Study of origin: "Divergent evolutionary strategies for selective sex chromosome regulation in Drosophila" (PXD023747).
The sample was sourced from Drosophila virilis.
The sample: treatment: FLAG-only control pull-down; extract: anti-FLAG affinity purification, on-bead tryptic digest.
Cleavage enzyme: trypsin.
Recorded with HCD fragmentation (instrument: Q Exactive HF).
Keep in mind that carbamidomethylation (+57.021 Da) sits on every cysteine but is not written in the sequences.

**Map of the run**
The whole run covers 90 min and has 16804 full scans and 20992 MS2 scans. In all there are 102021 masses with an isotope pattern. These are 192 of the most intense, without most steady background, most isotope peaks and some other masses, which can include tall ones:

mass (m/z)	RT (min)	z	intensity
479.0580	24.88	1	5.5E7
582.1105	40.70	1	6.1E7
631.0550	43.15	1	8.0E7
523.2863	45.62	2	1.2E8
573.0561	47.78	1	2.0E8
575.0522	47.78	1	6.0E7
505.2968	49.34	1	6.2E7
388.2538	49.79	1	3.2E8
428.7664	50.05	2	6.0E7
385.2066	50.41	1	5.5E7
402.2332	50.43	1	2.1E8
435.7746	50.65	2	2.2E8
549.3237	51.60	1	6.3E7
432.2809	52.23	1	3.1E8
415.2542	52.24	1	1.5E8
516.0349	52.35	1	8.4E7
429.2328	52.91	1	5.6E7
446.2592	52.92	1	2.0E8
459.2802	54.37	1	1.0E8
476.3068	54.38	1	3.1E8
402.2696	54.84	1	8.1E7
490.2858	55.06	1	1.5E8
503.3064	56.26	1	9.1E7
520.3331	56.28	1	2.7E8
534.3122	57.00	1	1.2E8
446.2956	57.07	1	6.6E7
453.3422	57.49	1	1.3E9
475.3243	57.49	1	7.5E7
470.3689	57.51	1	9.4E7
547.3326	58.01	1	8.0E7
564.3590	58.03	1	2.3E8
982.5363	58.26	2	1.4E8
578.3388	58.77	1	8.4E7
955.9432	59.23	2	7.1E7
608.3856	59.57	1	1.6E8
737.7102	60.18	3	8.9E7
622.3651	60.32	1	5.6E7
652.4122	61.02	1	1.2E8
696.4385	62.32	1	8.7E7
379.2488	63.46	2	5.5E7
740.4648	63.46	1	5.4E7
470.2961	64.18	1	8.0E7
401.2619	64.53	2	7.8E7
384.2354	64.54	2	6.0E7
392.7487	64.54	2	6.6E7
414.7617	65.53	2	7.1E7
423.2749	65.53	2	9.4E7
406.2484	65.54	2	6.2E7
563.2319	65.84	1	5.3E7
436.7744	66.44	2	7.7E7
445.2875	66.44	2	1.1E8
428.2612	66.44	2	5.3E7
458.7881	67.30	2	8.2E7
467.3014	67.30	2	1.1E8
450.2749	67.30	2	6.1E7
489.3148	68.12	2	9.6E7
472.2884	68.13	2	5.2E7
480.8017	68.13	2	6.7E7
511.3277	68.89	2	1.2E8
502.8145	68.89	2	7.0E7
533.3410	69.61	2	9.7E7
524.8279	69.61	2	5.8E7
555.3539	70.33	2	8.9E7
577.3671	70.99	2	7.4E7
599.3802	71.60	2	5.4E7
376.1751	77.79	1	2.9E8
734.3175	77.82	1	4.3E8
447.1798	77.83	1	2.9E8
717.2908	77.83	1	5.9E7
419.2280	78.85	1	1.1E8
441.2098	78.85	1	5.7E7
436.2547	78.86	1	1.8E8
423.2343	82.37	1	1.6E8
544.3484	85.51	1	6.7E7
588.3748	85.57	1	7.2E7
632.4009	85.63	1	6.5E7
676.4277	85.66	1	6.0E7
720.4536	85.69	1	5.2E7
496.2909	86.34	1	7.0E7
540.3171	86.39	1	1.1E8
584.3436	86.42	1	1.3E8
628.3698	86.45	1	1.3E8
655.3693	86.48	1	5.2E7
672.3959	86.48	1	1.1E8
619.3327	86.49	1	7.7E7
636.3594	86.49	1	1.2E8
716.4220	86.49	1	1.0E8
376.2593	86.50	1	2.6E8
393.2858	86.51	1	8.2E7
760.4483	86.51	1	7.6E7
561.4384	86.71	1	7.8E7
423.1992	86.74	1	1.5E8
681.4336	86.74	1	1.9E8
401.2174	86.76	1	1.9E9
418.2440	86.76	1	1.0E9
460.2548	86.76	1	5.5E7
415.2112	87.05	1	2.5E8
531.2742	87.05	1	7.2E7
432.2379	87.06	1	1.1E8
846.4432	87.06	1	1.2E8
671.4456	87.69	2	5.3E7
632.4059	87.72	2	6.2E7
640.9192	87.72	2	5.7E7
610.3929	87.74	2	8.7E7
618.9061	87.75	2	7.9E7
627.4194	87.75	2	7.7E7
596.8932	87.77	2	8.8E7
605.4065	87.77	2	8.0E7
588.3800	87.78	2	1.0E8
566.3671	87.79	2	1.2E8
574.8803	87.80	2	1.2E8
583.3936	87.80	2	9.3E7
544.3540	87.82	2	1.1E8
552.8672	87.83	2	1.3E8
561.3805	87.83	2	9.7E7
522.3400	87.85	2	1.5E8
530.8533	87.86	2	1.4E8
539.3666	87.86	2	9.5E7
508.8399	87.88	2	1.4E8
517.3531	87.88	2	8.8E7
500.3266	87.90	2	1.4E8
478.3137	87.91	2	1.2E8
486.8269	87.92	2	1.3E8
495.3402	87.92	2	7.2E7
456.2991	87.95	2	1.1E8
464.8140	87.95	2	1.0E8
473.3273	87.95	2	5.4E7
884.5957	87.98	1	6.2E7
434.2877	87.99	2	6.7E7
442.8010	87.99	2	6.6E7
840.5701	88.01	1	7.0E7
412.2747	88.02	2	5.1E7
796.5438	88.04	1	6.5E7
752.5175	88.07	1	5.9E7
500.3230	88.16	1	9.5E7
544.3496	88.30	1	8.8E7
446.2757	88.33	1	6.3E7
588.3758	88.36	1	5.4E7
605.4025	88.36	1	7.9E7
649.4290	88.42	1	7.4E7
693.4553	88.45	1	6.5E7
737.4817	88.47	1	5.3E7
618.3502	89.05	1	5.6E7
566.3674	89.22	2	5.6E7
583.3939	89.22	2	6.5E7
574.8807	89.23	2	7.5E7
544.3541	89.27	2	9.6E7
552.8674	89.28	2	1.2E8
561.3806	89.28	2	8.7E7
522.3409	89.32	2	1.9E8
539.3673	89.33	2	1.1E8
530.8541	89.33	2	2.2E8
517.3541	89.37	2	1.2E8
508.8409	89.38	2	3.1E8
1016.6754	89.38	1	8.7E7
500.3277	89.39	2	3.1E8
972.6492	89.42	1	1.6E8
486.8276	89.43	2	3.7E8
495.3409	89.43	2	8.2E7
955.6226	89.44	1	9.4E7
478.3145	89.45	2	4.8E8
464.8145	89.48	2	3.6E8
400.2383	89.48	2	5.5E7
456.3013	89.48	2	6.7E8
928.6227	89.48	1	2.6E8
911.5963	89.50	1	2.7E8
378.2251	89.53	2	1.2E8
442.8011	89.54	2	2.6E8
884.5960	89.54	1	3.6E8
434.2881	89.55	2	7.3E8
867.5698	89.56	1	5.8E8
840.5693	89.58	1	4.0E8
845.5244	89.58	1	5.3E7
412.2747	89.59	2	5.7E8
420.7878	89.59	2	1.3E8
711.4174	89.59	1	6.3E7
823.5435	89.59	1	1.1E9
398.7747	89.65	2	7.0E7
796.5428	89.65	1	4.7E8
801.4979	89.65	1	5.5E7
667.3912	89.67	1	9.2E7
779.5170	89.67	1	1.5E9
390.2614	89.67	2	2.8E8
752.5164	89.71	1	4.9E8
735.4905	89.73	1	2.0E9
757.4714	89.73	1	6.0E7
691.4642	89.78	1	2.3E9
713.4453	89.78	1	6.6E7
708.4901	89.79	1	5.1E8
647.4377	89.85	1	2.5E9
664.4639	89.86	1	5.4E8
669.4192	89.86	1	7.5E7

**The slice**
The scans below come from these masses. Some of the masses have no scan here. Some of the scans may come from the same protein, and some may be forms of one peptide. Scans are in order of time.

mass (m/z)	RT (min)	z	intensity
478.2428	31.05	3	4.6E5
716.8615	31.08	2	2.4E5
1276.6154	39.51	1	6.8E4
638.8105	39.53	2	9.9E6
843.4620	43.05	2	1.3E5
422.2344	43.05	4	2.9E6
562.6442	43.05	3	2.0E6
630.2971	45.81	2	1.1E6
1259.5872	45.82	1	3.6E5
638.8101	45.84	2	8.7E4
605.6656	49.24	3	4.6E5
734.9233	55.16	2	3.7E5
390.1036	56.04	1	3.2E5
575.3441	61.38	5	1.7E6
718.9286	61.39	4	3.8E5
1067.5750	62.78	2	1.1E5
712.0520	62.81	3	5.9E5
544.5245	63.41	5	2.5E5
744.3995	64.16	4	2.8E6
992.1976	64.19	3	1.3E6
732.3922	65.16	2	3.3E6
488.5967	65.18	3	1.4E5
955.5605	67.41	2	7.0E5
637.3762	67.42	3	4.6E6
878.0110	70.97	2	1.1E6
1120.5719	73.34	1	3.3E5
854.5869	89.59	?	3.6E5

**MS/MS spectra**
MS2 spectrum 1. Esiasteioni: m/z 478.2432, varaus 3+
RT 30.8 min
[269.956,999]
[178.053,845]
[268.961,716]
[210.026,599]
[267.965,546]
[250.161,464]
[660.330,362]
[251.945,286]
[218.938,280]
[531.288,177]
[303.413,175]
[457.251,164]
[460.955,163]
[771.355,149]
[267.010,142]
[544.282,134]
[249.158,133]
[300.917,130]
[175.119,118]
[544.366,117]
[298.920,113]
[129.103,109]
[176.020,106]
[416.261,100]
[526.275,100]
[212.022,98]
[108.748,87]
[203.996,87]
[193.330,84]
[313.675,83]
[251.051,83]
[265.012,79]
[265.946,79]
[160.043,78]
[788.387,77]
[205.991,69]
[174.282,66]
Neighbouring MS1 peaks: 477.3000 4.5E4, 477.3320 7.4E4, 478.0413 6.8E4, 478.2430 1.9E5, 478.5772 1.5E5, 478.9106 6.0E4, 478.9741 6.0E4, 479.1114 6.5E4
Peptide call: RQTASTQEDQLR (secure)
Marked peaks: 175.119 y1; 416.261 y3; 457.251 b4; 526.275 b5-H2O; 531.288 y4; 544.282 b5; 660.330 y5; 771.355 y6-NH3; 788.387 y6

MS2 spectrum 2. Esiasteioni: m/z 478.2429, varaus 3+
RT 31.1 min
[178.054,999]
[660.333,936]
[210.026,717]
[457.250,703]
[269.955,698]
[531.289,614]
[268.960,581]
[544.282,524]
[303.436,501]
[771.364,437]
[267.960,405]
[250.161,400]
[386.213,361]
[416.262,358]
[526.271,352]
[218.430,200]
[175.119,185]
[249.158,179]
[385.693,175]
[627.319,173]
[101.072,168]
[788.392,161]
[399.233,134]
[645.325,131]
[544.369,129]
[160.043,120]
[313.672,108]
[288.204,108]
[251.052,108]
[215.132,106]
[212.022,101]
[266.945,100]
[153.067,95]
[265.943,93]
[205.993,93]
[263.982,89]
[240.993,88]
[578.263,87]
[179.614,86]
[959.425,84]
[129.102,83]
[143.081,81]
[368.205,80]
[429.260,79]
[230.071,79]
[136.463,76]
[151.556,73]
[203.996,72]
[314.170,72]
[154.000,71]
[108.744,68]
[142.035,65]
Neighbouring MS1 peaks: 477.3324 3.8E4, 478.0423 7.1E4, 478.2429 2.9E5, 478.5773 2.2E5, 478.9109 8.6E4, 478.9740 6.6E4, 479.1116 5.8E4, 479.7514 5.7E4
The same precursor as scan 1 and at about the same time. Recurring here: that scan's b4, b5, y1, y3, y4, y5 and y6.
Peptide call: RQTASTQEDQLR (secure)
Marked peaks: 101.072 Q immonium; 175.119 y1; 288.204 y2; 314.170 b6-H2O++; 368.205 b3-H2O; 385.693 y6-H2O++; 386.213 b3; 399.233 y3-NH3; 416.262 y3; 429.260 a4; 457.250 b4; 526.271 b5-H2O; 531.289 y4; 544.282 b5; 627.319 b6-H2O; 645.325 b6; 660.333 y5; 771.364 y6-NH3; 788.392 y6

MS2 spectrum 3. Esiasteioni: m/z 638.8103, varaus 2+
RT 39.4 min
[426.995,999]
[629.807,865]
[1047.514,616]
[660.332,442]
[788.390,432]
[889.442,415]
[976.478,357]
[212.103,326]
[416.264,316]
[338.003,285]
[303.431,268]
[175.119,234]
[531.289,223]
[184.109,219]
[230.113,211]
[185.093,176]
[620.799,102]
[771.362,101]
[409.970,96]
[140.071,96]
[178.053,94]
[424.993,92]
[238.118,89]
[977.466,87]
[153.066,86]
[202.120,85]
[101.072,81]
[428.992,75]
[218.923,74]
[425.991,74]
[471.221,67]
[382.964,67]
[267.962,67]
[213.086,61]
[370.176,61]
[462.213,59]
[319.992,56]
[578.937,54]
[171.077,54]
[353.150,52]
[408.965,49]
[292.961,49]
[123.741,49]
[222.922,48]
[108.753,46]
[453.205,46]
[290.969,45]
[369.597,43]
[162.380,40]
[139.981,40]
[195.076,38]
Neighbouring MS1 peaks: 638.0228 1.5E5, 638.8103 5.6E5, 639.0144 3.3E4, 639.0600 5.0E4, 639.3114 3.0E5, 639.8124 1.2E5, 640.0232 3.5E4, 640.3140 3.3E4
Against scan 2, the neutral mass is about 156.10 Da lighter. The peaks in common include scan 2's y1, y3, y4, y5 and y6. Shifted by that mass: scan 2's b3 to 230.113 (b2 here).
Peptide call: QTASTQEDQLR (secure)
Marked peaks: 101.072 a1; 175.119 y1; 202.120 a2; 212.103 b2-H2O; 213.086 b2-NH3; 230.113 b2; 370.176 b4-H2O; 416.264 y3; 471.221 b5-H2O; 531.289 y4; 629.807 prec-H2O++; 660.332 y5; 771.362 y6-NH3; 788.390 y6; 889.442 y7; 976.478 y8; 1047.514 y9

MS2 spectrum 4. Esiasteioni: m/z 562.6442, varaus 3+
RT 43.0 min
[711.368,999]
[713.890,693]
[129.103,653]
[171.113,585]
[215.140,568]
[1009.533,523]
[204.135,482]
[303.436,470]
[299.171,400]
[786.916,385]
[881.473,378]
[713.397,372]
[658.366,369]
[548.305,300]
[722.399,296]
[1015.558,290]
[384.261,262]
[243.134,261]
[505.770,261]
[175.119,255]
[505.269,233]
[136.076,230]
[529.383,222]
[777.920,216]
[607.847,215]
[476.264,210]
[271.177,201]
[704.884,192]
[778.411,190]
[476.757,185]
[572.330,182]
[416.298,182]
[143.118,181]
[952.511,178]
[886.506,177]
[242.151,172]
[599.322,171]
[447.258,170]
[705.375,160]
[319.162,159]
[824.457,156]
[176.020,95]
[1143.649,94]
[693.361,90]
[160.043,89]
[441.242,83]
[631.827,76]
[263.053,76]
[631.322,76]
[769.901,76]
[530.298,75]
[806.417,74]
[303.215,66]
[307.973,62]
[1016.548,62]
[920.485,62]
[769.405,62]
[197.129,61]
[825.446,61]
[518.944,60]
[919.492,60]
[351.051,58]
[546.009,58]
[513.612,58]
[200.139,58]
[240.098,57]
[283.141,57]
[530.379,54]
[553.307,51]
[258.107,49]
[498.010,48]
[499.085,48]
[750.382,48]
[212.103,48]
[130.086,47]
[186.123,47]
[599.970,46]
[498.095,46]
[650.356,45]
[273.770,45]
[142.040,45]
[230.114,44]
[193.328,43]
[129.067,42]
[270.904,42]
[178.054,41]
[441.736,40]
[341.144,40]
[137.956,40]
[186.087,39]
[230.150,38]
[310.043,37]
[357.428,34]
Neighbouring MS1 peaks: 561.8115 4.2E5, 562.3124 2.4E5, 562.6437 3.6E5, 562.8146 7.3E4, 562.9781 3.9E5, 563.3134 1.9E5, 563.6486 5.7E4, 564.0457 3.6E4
Peptide call: IEQTAKENNELLKR (secure)
Marked peaks: 175.119 y1; 200.139 y3-NH3++; 215.140 a2; 243.134 b2; 303.215 y2; 416.298 y3; 529.383 y4; 572.330 y9++; 607.847 y10++; 658.366 y11++; 713.397 y12-H2O++; 713.890 y12-NH3++; 722.399 y12++; 777.920 y13-H2O++; 778.411 y13-NH3++; 786.916 y13++; 886.506 y7; 1015.558 y8; 1143.649 y9

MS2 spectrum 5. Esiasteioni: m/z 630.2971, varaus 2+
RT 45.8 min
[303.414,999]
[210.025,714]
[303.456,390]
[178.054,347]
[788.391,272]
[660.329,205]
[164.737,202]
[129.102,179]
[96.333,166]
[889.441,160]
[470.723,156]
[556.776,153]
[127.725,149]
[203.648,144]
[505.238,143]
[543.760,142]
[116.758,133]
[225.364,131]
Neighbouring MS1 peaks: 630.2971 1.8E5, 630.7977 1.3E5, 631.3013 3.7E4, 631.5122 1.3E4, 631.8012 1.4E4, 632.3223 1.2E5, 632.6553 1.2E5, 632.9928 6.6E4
Relative to scan 3, this peptide measures about 17.03 Da lighter. Shared peaks include scan 3's y5, y6 and y7.
Peptide call: (-17.03)-QTASTQEDQLR (probable)
Marked peaks: 660.329 y5; 788.391 y6; 889.441 y7

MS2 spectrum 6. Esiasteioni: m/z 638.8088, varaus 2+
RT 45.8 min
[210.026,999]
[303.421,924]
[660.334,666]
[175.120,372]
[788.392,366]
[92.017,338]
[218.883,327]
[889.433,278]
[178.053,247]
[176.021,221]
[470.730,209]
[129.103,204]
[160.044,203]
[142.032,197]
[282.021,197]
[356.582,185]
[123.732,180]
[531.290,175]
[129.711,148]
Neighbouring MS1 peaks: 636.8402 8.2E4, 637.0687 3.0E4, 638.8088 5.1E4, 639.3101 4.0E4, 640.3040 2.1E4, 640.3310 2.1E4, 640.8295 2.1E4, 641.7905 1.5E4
The same precursor as scan 3, but 6 min later. Recurring here: scan 3's y1, y4, y5, y6 and y7.
Peptide call: QTASTQEDQLR (secure)
Marked peaks: 175.120 y1; 531.290 y4; 660.334 y5; 788.392 y6; 889.433 y7

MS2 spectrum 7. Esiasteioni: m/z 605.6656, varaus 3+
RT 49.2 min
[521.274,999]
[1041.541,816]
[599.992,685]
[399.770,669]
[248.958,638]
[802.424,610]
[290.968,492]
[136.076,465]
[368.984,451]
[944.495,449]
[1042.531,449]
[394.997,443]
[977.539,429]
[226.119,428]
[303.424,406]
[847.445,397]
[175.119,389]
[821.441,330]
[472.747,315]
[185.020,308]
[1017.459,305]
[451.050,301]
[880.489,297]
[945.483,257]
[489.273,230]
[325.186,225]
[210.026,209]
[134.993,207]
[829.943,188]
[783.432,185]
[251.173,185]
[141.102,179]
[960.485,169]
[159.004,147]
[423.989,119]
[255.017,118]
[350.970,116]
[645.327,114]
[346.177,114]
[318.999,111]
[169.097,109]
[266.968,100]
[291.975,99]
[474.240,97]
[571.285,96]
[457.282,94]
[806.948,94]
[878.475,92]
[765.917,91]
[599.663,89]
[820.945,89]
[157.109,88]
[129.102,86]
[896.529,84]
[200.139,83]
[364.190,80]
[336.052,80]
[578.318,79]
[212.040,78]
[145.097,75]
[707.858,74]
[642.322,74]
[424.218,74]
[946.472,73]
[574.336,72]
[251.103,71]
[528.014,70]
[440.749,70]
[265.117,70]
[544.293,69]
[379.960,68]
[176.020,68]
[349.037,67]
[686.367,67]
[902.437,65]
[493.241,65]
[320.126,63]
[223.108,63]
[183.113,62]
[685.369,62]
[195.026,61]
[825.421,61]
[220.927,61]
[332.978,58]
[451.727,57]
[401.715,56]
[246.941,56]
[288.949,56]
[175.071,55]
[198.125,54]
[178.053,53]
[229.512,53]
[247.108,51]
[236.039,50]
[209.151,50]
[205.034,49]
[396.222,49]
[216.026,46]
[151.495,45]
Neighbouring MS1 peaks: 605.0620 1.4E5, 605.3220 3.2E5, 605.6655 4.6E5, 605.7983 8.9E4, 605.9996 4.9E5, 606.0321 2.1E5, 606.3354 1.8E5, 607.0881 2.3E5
Compared with scan 2, the neutral mass is about 382.27 Da heavier. The peaks in common include scan 2's b5, b6 and y1.
Peptide call: RQTASTQEDQLRLLR (secure)
Marked peaks: 157.109 y1-H2O; 175.119 y1; 399.770 y6++; 451.727 b8++; 457.282 y7++; 544.293 b5; 599.663 prec-H2O+++; 599.992 prec-NH3+++; 645.327 b6; 707.858 b12++; 765.917 y13++; 820.945 b14++; 821.441 y14-NH3++; 829.943 y14++; 896.529 y7-NH3; 902.437 b8; 1017.459 b9

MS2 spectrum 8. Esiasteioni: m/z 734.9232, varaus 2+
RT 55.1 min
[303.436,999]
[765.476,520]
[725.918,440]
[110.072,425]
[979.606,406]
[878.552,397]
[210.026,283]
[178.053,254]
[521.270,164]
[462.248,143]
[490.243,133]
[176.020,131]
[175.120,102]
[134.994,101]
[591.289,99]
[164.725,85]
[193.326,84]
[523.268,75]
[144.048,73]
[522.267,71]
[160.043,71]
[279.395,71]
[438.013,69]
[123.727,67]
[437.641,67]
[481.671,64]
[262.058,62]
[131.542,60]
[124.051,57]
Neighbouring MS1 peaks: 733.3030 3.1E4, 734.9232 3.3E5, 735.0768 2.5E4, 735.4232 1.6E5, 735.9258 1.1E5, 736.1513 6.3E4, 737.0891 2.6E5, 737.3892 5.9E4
Peptide call: (-17.03)-QQLHTLHQIVLR (probable)
Marked peaks: 110.072 H immonium; 175.120 y1; 462.248 a4; 490.243 b4; 591.289 b5; 725.918 prec-H2O++; 765.476 y6; 878.552 y7; 979.606 y8

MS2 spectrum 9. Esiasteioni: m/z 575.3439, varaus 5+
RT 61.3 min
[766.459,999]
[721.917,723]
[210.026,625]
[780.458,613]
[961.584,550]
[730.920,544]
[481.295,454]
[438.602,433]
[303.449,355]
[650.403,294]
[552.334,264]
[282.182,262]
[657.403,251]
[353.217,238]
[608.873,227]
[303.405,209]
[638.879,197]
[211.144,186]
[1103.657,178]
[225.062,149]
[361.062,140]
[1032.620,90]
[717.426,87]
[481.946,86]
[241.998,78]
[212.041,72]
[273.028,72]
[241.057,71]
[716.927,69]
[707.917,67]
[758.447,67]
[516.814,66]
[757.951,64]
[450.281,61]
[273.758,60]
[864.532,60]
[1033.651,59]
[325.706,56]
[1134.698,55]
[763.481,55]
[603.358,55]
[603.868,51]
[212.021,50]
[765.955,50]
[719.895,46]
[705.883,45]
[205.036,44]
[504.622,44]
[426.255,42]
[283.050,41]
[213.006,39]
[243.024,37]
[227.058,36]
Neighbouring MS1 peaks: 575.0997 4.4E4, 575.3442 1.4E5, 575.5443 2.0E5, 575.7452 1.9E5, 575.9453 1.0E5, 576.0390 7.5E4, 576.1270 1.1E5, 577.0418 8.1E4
Peptide call: LQRPSKPRLEAPSVPLAAPTLSLFKR (secure)
Marked peaks: 211.144 internal PL; 282.182 y4++; 325.706 y5++; 353.217 internal PLAA; 426.255 b11+++; 438.602 y12+++; 450.281 y3; 481.295 y8++; 516.814 y9++; 552.334 y10++; 603.358 b10++; 608.873 y11++; 638.879 b11++; 650.403 y5; 657.403 y12++; 721.917 b13-H2O++; 730.920 b13++; 763.481 y6; 780.458 b14++; 864.532 y7; 961.584 y8; 1032.620 y9; 1103.657 y10

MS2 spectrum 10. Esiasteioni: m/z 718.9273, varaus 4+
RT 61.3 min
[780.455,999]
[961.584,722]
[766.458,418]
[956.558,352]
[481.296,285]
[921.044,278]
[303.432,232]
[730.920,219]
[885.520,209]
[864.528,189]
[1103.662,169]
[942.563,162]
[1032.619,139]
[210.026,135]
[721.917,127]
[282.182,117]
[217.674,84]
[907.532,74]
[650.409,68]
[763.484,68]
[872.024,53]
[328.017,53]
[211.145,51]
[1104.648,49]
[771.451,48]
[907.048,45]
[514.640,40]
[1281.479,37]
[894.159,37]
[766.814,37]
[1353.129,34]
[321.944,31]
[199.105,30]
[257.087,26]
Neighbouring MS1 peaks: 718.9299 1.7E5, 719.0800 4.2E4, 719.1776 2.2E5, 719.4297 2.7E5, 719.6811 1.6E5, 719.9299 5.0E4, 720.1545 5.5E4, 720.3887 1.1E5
The same neutral mass as scan 9, in a different charge state and at about the same time. The peaks in common include scan 9's b13++, b14++, y6, y7, y8, y8++, y9 and y10.
Peptide call: LQRPSKPRLEAPSVPLAAPTLSLFKR (probable)
Marked peaks: 211.145 internal PL; 282.182 internal PLA; 481.296 y8++; 721.917 b13-H2O++; 730.920 b13++; 763.484 y6; 771.451 b14-H2O++; 780.455 b14++; 864.528 y7; 885.520 b16++; 921.044 b17++; 956.558 b18++; 961.584 y8; 1032.619 y9; 1103.662 y10

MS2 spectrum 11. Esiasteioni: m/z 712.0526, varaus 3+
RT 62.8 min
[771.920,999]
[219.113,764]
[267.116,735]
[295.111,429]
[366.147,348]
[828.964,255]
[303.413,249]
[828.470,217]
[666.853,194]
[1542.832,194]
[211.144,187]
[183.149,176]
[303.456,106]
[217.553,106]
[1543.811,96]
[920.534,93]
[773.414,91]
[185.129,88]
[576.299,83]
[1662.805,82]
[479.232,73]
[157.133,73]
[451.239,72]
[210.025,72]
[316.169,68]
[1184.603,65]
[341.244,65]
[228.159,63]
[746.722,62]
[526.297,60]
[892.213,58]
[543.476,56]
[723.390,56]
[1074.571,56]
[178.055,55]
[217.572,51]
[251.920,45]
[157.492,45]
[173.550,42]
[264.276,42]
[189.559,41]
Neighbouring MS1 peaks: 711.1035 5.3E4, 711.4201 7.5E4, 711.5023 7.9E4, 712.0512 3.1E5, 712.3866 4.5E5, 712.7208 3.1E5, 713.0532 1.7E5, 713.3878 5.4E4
Peptide call: YMAILPLMQQQKIEQTAK (probable)
Marked peaks: 157.133 internal AI-CO; 183.149 internal LP-CO; 185.129 internal AI; 211.144 internal LP; 267.116 a2; 295.111 b2; 316.169 internal MAI; 366.147 b3; 451.239 a4; 479.232 b4; 576.299 y5; 666.853 y11++; 723.390 b12++; 771.920 y13++; 828.470 y14++; 920.534 y16++; 1542.832 y13

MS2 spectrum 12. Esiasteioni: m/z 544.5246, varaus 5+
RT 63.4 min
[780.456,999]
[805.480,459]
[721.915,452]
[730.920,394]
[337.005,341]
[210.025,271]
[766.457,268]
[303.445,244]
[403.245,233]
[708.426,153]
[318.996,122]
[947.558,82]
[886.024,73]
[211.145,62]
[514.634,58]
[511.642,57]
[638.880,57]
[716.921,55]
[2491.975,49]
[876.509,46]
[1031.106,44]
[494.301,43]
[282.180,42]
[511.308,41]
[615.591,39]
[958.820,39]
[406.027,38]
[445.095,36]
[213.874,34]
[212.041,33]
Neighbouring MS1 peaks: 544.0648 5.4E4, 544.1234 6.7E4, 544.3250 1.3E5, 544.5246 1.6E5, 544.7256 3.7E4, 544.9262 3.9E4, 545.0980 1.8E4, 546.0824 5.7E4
Peptide call: LQRPSKPRLEAPSVPLAAPTLSLFK as its M+2 isotope (probable)
Marked peaks: 211.145 internal PL; 282.180 internal PLA; 403.245 y7++; 494.301 y4; 638.880 b11++; 708.426 y6; 721.915 b13-H2O++; 730.920 b13++; 780.456 b14++; 805.480 y7; 876.509 y8; 947.558 y9

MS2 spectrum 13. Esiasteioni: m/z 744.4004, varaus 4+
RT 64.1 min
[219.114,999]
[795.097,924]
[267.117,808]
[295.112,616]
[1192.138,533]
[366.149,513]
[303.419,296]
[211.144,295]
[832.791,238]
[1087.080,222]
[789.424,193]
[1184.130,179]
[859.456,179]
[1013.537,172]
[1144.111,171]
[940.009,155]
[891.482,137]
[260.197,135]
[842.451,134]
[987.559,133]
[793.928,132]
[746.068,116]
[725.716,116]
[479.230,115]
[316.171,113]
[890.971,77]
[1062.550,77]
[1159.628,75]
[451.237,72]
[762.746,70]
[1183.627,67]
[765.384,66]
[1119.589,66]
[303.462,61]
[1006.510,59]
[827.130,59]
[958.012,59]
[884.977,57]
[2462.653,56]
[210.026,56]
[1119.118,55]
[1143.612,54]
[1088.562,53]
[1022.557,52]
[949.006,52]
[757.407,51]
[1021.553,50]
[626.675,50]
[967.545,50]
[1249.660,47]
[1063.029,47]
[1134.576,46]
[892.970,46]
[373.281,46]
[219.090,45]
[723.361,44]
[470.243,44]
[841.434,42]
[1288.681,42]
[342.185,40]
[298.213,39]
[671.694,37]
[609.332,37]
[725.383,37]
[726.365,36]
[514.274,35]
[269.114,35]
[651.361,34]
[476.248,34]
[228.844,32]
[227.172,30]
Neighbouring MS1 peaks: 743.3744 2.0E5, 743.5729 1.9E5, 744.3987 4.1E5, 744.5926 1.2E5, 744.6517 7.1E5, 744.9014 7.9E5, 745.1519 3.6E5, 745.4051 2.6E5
Relative to scan 11, this peptide measures about 840.44 Da heavier. Recurring here: that scan's b2, b3 and b4. Moved by the same mass, divided by the ion's charge: scan 11's y11++ to 1087.080 (y18++ here), y13++ to 1192.138 (y20++ here).
Peptide call: YMAILPLMQQQKIEQTAKENNELLK (secure)
Marked peaks: 211.144 internal LP; 260.197 y2; 267.117 a2; 295.112 b2; 298.213 internal AIL; 316.171 internal MAI; 342.185 internal PLM; 366.149 b3; 373.281 y3; 451.237 a4; 470.243 internal PLMQ; 479.230 b4; 726.365 internal PLMQQQ; 762.746 y19+++; 795.097 y20+++; 832.791 y21+++; 841.434 y7-H2O; 859.456 y7; 884.977 y15-NH3++; 949.006 y16-NH3++; 987.559 y8; 1021.553 y17++; 1087.080 y18++; 1143.612 y19++; 1159.628 y10; 1183.627 y20-NH3++; 1184.130 y20-NH3++ M+1; 1192.138 y20++

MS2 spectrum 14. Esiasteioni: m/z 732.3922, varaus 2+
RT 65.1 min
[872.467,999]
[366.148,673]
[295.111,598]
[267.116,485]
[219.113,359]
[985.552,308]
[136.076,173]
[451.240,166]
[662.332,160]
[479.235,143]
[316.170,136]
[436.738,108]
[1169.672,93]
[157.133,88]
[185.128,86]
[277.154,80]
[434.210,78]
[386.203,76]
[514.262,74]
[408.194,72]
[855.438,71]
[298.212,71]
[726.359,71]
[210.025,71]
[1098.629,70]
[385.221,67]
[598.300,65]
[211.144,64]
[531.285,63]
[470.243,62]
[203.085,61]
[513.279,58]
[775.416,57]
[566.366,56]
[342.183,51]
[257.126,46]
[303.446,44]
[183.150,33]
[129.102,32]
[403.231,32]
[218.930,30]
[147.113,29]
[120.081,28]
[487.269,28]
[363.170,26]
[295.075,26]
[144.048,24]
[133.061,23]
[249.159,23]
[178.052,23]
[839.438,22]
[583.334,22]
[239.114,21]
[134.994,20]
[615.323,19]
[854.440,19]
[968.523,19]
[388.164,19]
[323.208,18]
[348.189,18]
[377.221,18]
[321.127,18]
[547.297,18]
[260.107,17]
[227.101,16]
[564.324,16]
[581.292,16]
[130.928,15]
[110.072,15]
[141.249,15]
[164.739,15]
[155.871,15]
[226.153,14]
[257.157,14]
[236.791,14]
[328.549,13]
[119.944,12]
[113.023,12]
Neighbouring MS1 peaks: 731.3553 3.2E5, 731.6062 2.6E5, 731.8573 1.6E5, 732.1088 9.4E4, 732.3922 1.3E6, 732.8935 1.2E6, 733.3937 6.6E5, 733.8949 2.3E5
Relative to scan 11, this peptide measures about 670.37 Da lighter. Shared peaks include scan 11's b2, b3 and b4. Shifted by that mass, divided by the ion's charge: scan 11's y13 to 872.467 (y7 here), y13++ to 436.738 (y7++ here).
Peptide call: YMAILPLMQQQK (secure)
Marked peaks: 129.102 y1-H2O; 136.076 Y immonium; 147.113 y1; 157.133 internal AI-CO; 183.150 internal LP-CO; 185.128 internal AI; 203.085 internal MA; 211.144 internal LP; 257.126 internal QQ; 260.107 internal MQ; 267.116 a2; 295.111 b2; 298.212 internal AIL; 316.170 internal MAI; 342.183 internal PLM; 366.148 b3; 385.221 y3-H2O; 386.203 y3-NH3; 388.164 internal MQQ; 403.231 y3; 436.738 y7++; 451.240 a4; 470.243 internal PLMQ; 479.235 b4; 513.279 y4-H2O; 514.262 y4-NH3; 531.285 y4; 598.300 internal PLMQQ; 662.332 y5; 726.359 internal PLMQQQ; 775.416 y6; 855.438 y7-NH3; 872.467 y7; 968.523 y8-NH3; 985.552 y8; 1098.629 y9; 1169.672 y10

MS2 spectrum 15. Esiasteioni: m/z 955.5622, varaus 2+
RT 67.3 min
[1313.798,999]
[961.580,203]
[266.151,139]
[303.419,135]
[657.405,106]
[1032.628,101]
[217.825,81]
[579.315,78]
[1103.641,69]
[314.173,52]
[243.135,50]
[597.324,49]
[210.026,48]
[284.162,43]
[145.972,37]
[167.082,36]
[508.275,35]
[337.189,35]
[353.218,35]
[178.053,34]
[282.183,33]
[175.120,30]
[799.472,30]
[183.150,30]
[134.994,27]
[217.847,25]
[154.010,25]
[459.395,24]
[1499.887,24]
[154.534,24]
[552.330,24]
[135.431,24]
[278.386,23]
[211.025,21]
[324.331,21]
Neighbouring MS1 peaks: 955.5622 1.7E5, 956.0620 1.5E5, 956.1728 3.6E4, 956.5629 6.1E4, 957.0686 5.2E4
Against scan 10, this peptide measures about 962.57 Da lighter. Shared peaks include scan 10's y8, y9 and y10.
Peptide call: LEAPSVPLAAPTLSLFKR (probable)
Marked peaks: 175.120 y1; 243.135 b2; 266.151 internal PSV-H2O; 282.183 internal PLA; 284.162 internal PSV; 314.173 b3; 353.218 internal PLAA; 552.330 y10++; 579.315 b6-H2O; 597.324 b6; 657.405 y12++; 961.580 y8; 1032.628 y9; 1103.641 y10; 1313.798 y12; 1499.887 y14

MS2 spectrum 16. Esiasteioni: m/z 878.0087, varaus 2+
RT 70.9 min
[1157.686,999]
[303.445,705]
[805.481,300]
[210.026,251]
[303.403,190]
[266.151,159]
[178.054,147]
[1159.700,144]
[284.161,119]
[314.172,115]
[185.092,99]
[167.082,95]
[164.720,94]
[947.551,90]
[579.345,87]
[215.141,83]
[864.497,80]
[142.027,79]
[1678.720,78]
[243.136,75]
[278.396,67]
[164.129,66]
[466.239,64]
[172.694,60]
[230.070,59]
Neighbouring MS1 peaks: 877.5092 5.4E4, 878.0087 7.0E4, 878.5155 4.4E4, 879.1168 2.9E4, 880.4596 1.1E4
Peptide call: LEAPSVPLAAPTLSLFK as its M+1 isotope (probable)
Marked peaks: 167.082 internal PS-H2O; 185.092 internal PS; 215.141 a2; 243.136 b2; 266.151 internal PSV-H2O; 284.161 internal PSV; 314.172 b3; 579.345 y11++; 805.481 y7; 947.551 y9; 1157.686 y11

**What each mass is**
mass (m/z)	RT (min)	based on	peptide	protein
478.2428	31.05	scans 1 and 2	RQTASTQEDQLR	Exosome complex component 10 homolog (B4M173)
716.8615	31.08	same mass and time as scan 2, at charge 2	RQTASTQEDQLR	Exosome complex component 10 homolog (B4M173)
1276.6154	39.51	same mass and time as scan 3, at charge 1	QTASTQEDQLR	Exosome complex component 10 homolog (B4M173)
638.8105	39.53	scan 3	QTASTQEDQLR	Exosome complex component 10 homolog (B4M173)
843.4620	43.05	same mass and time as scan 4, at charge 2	IEQTAKENNELLKR	Exosome complex component 10 homolog (B4M173)
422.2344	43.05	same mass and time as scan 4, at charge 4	IEQTAKENNELLKR	Exosome complex component 10 homolog (B4M173)
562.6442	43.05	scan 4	IEQTAKENNELLKR	Exosome complex component 10 homolog (B4M173)
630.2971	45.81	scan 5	(-17.03)-QTASTQEDQLR	Exosome complex component 10 homolog (B4M173)
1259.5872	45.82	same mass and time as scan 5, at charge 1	(-17.03)-QTASTQEDQLR	Exosome complex component 10 homolog (B4M173)
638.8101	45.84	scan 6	QTASTQEDQLR	Exosome complex component 10 homolog (B4M173)
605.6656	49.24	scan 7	RQTASTQEDQLRLLR	Exosome complex component 10 homolog (B4M173)
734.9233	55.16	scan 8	(-17.03)-QQLHTLHQIVLR	Exosome complex component 10 homolog (B4M173)
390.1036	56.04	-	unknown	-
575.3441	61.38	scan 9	LQRPSKPRLEAPSVPLAAPTLSLFKR	Exosome complex component 10 homolog (B4M173)
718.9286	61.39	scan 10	LQRPSKPRLEAPSVPLAAPTLSLFKR	Exosome complex component 10 homolog (B4M173)
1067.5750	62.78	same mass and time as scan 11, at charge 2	YMAILPLMQQQKIEQTAK	Exosome complex component 10 homolog (B4M173)
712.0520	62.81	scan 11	YMAILPLMQQQKIEQTAK	Exosome complex component 10 homolog (B4M173)
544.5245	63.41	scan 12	LQRPSKPRLEAPSVPLAAPTLSLFK as its M+2 isotope	Exosome complex component 10 homolog (B4M173)
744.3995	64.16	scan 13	YMAILPLMQQQKIEQTAKENNELLK	Exosome complex component 10 homolog (B4M173)
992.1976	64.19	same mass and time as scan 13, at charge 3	YMAILPLMQQQKIEQTAKENNELLK	Exosome complex component 10 homolog (B4M173)
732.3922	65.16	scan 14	YMAILPLMQQQK	Exosome complex component 10 homolog (B4M173)
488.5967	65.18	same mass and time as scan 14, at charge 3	YMAILPLMQQQK	Exosome complex component 10 homolog (B4M173)
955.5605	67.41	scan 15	LEAPSVPLAAPTLSLFKR	Exosome complex component 10 homolog (B4M173)
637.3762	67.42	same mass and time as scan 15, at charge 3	LEAPSVPLAAPTLSLFKR	Exosome complex component 10 homolog (B4M173)
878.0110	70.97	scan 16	LEAPSVPLAAPTLSLFK as its M+1 isotope	Exosome complex component 10 homolog (B4M173)
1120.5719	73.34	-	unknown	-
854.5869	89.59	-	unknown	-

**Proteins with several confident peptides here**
- Scans 1, 2, 3, 4, 5, 6, 7, 8, 9, 10, 11, 12, 13, 14, 15 and 16: 12 peptides of Exosome complex component 10 homolog (Dvir\GJ23053, B4M173). These scans cover residues 549-560, 622-661 and 676-701 of its 904 residues.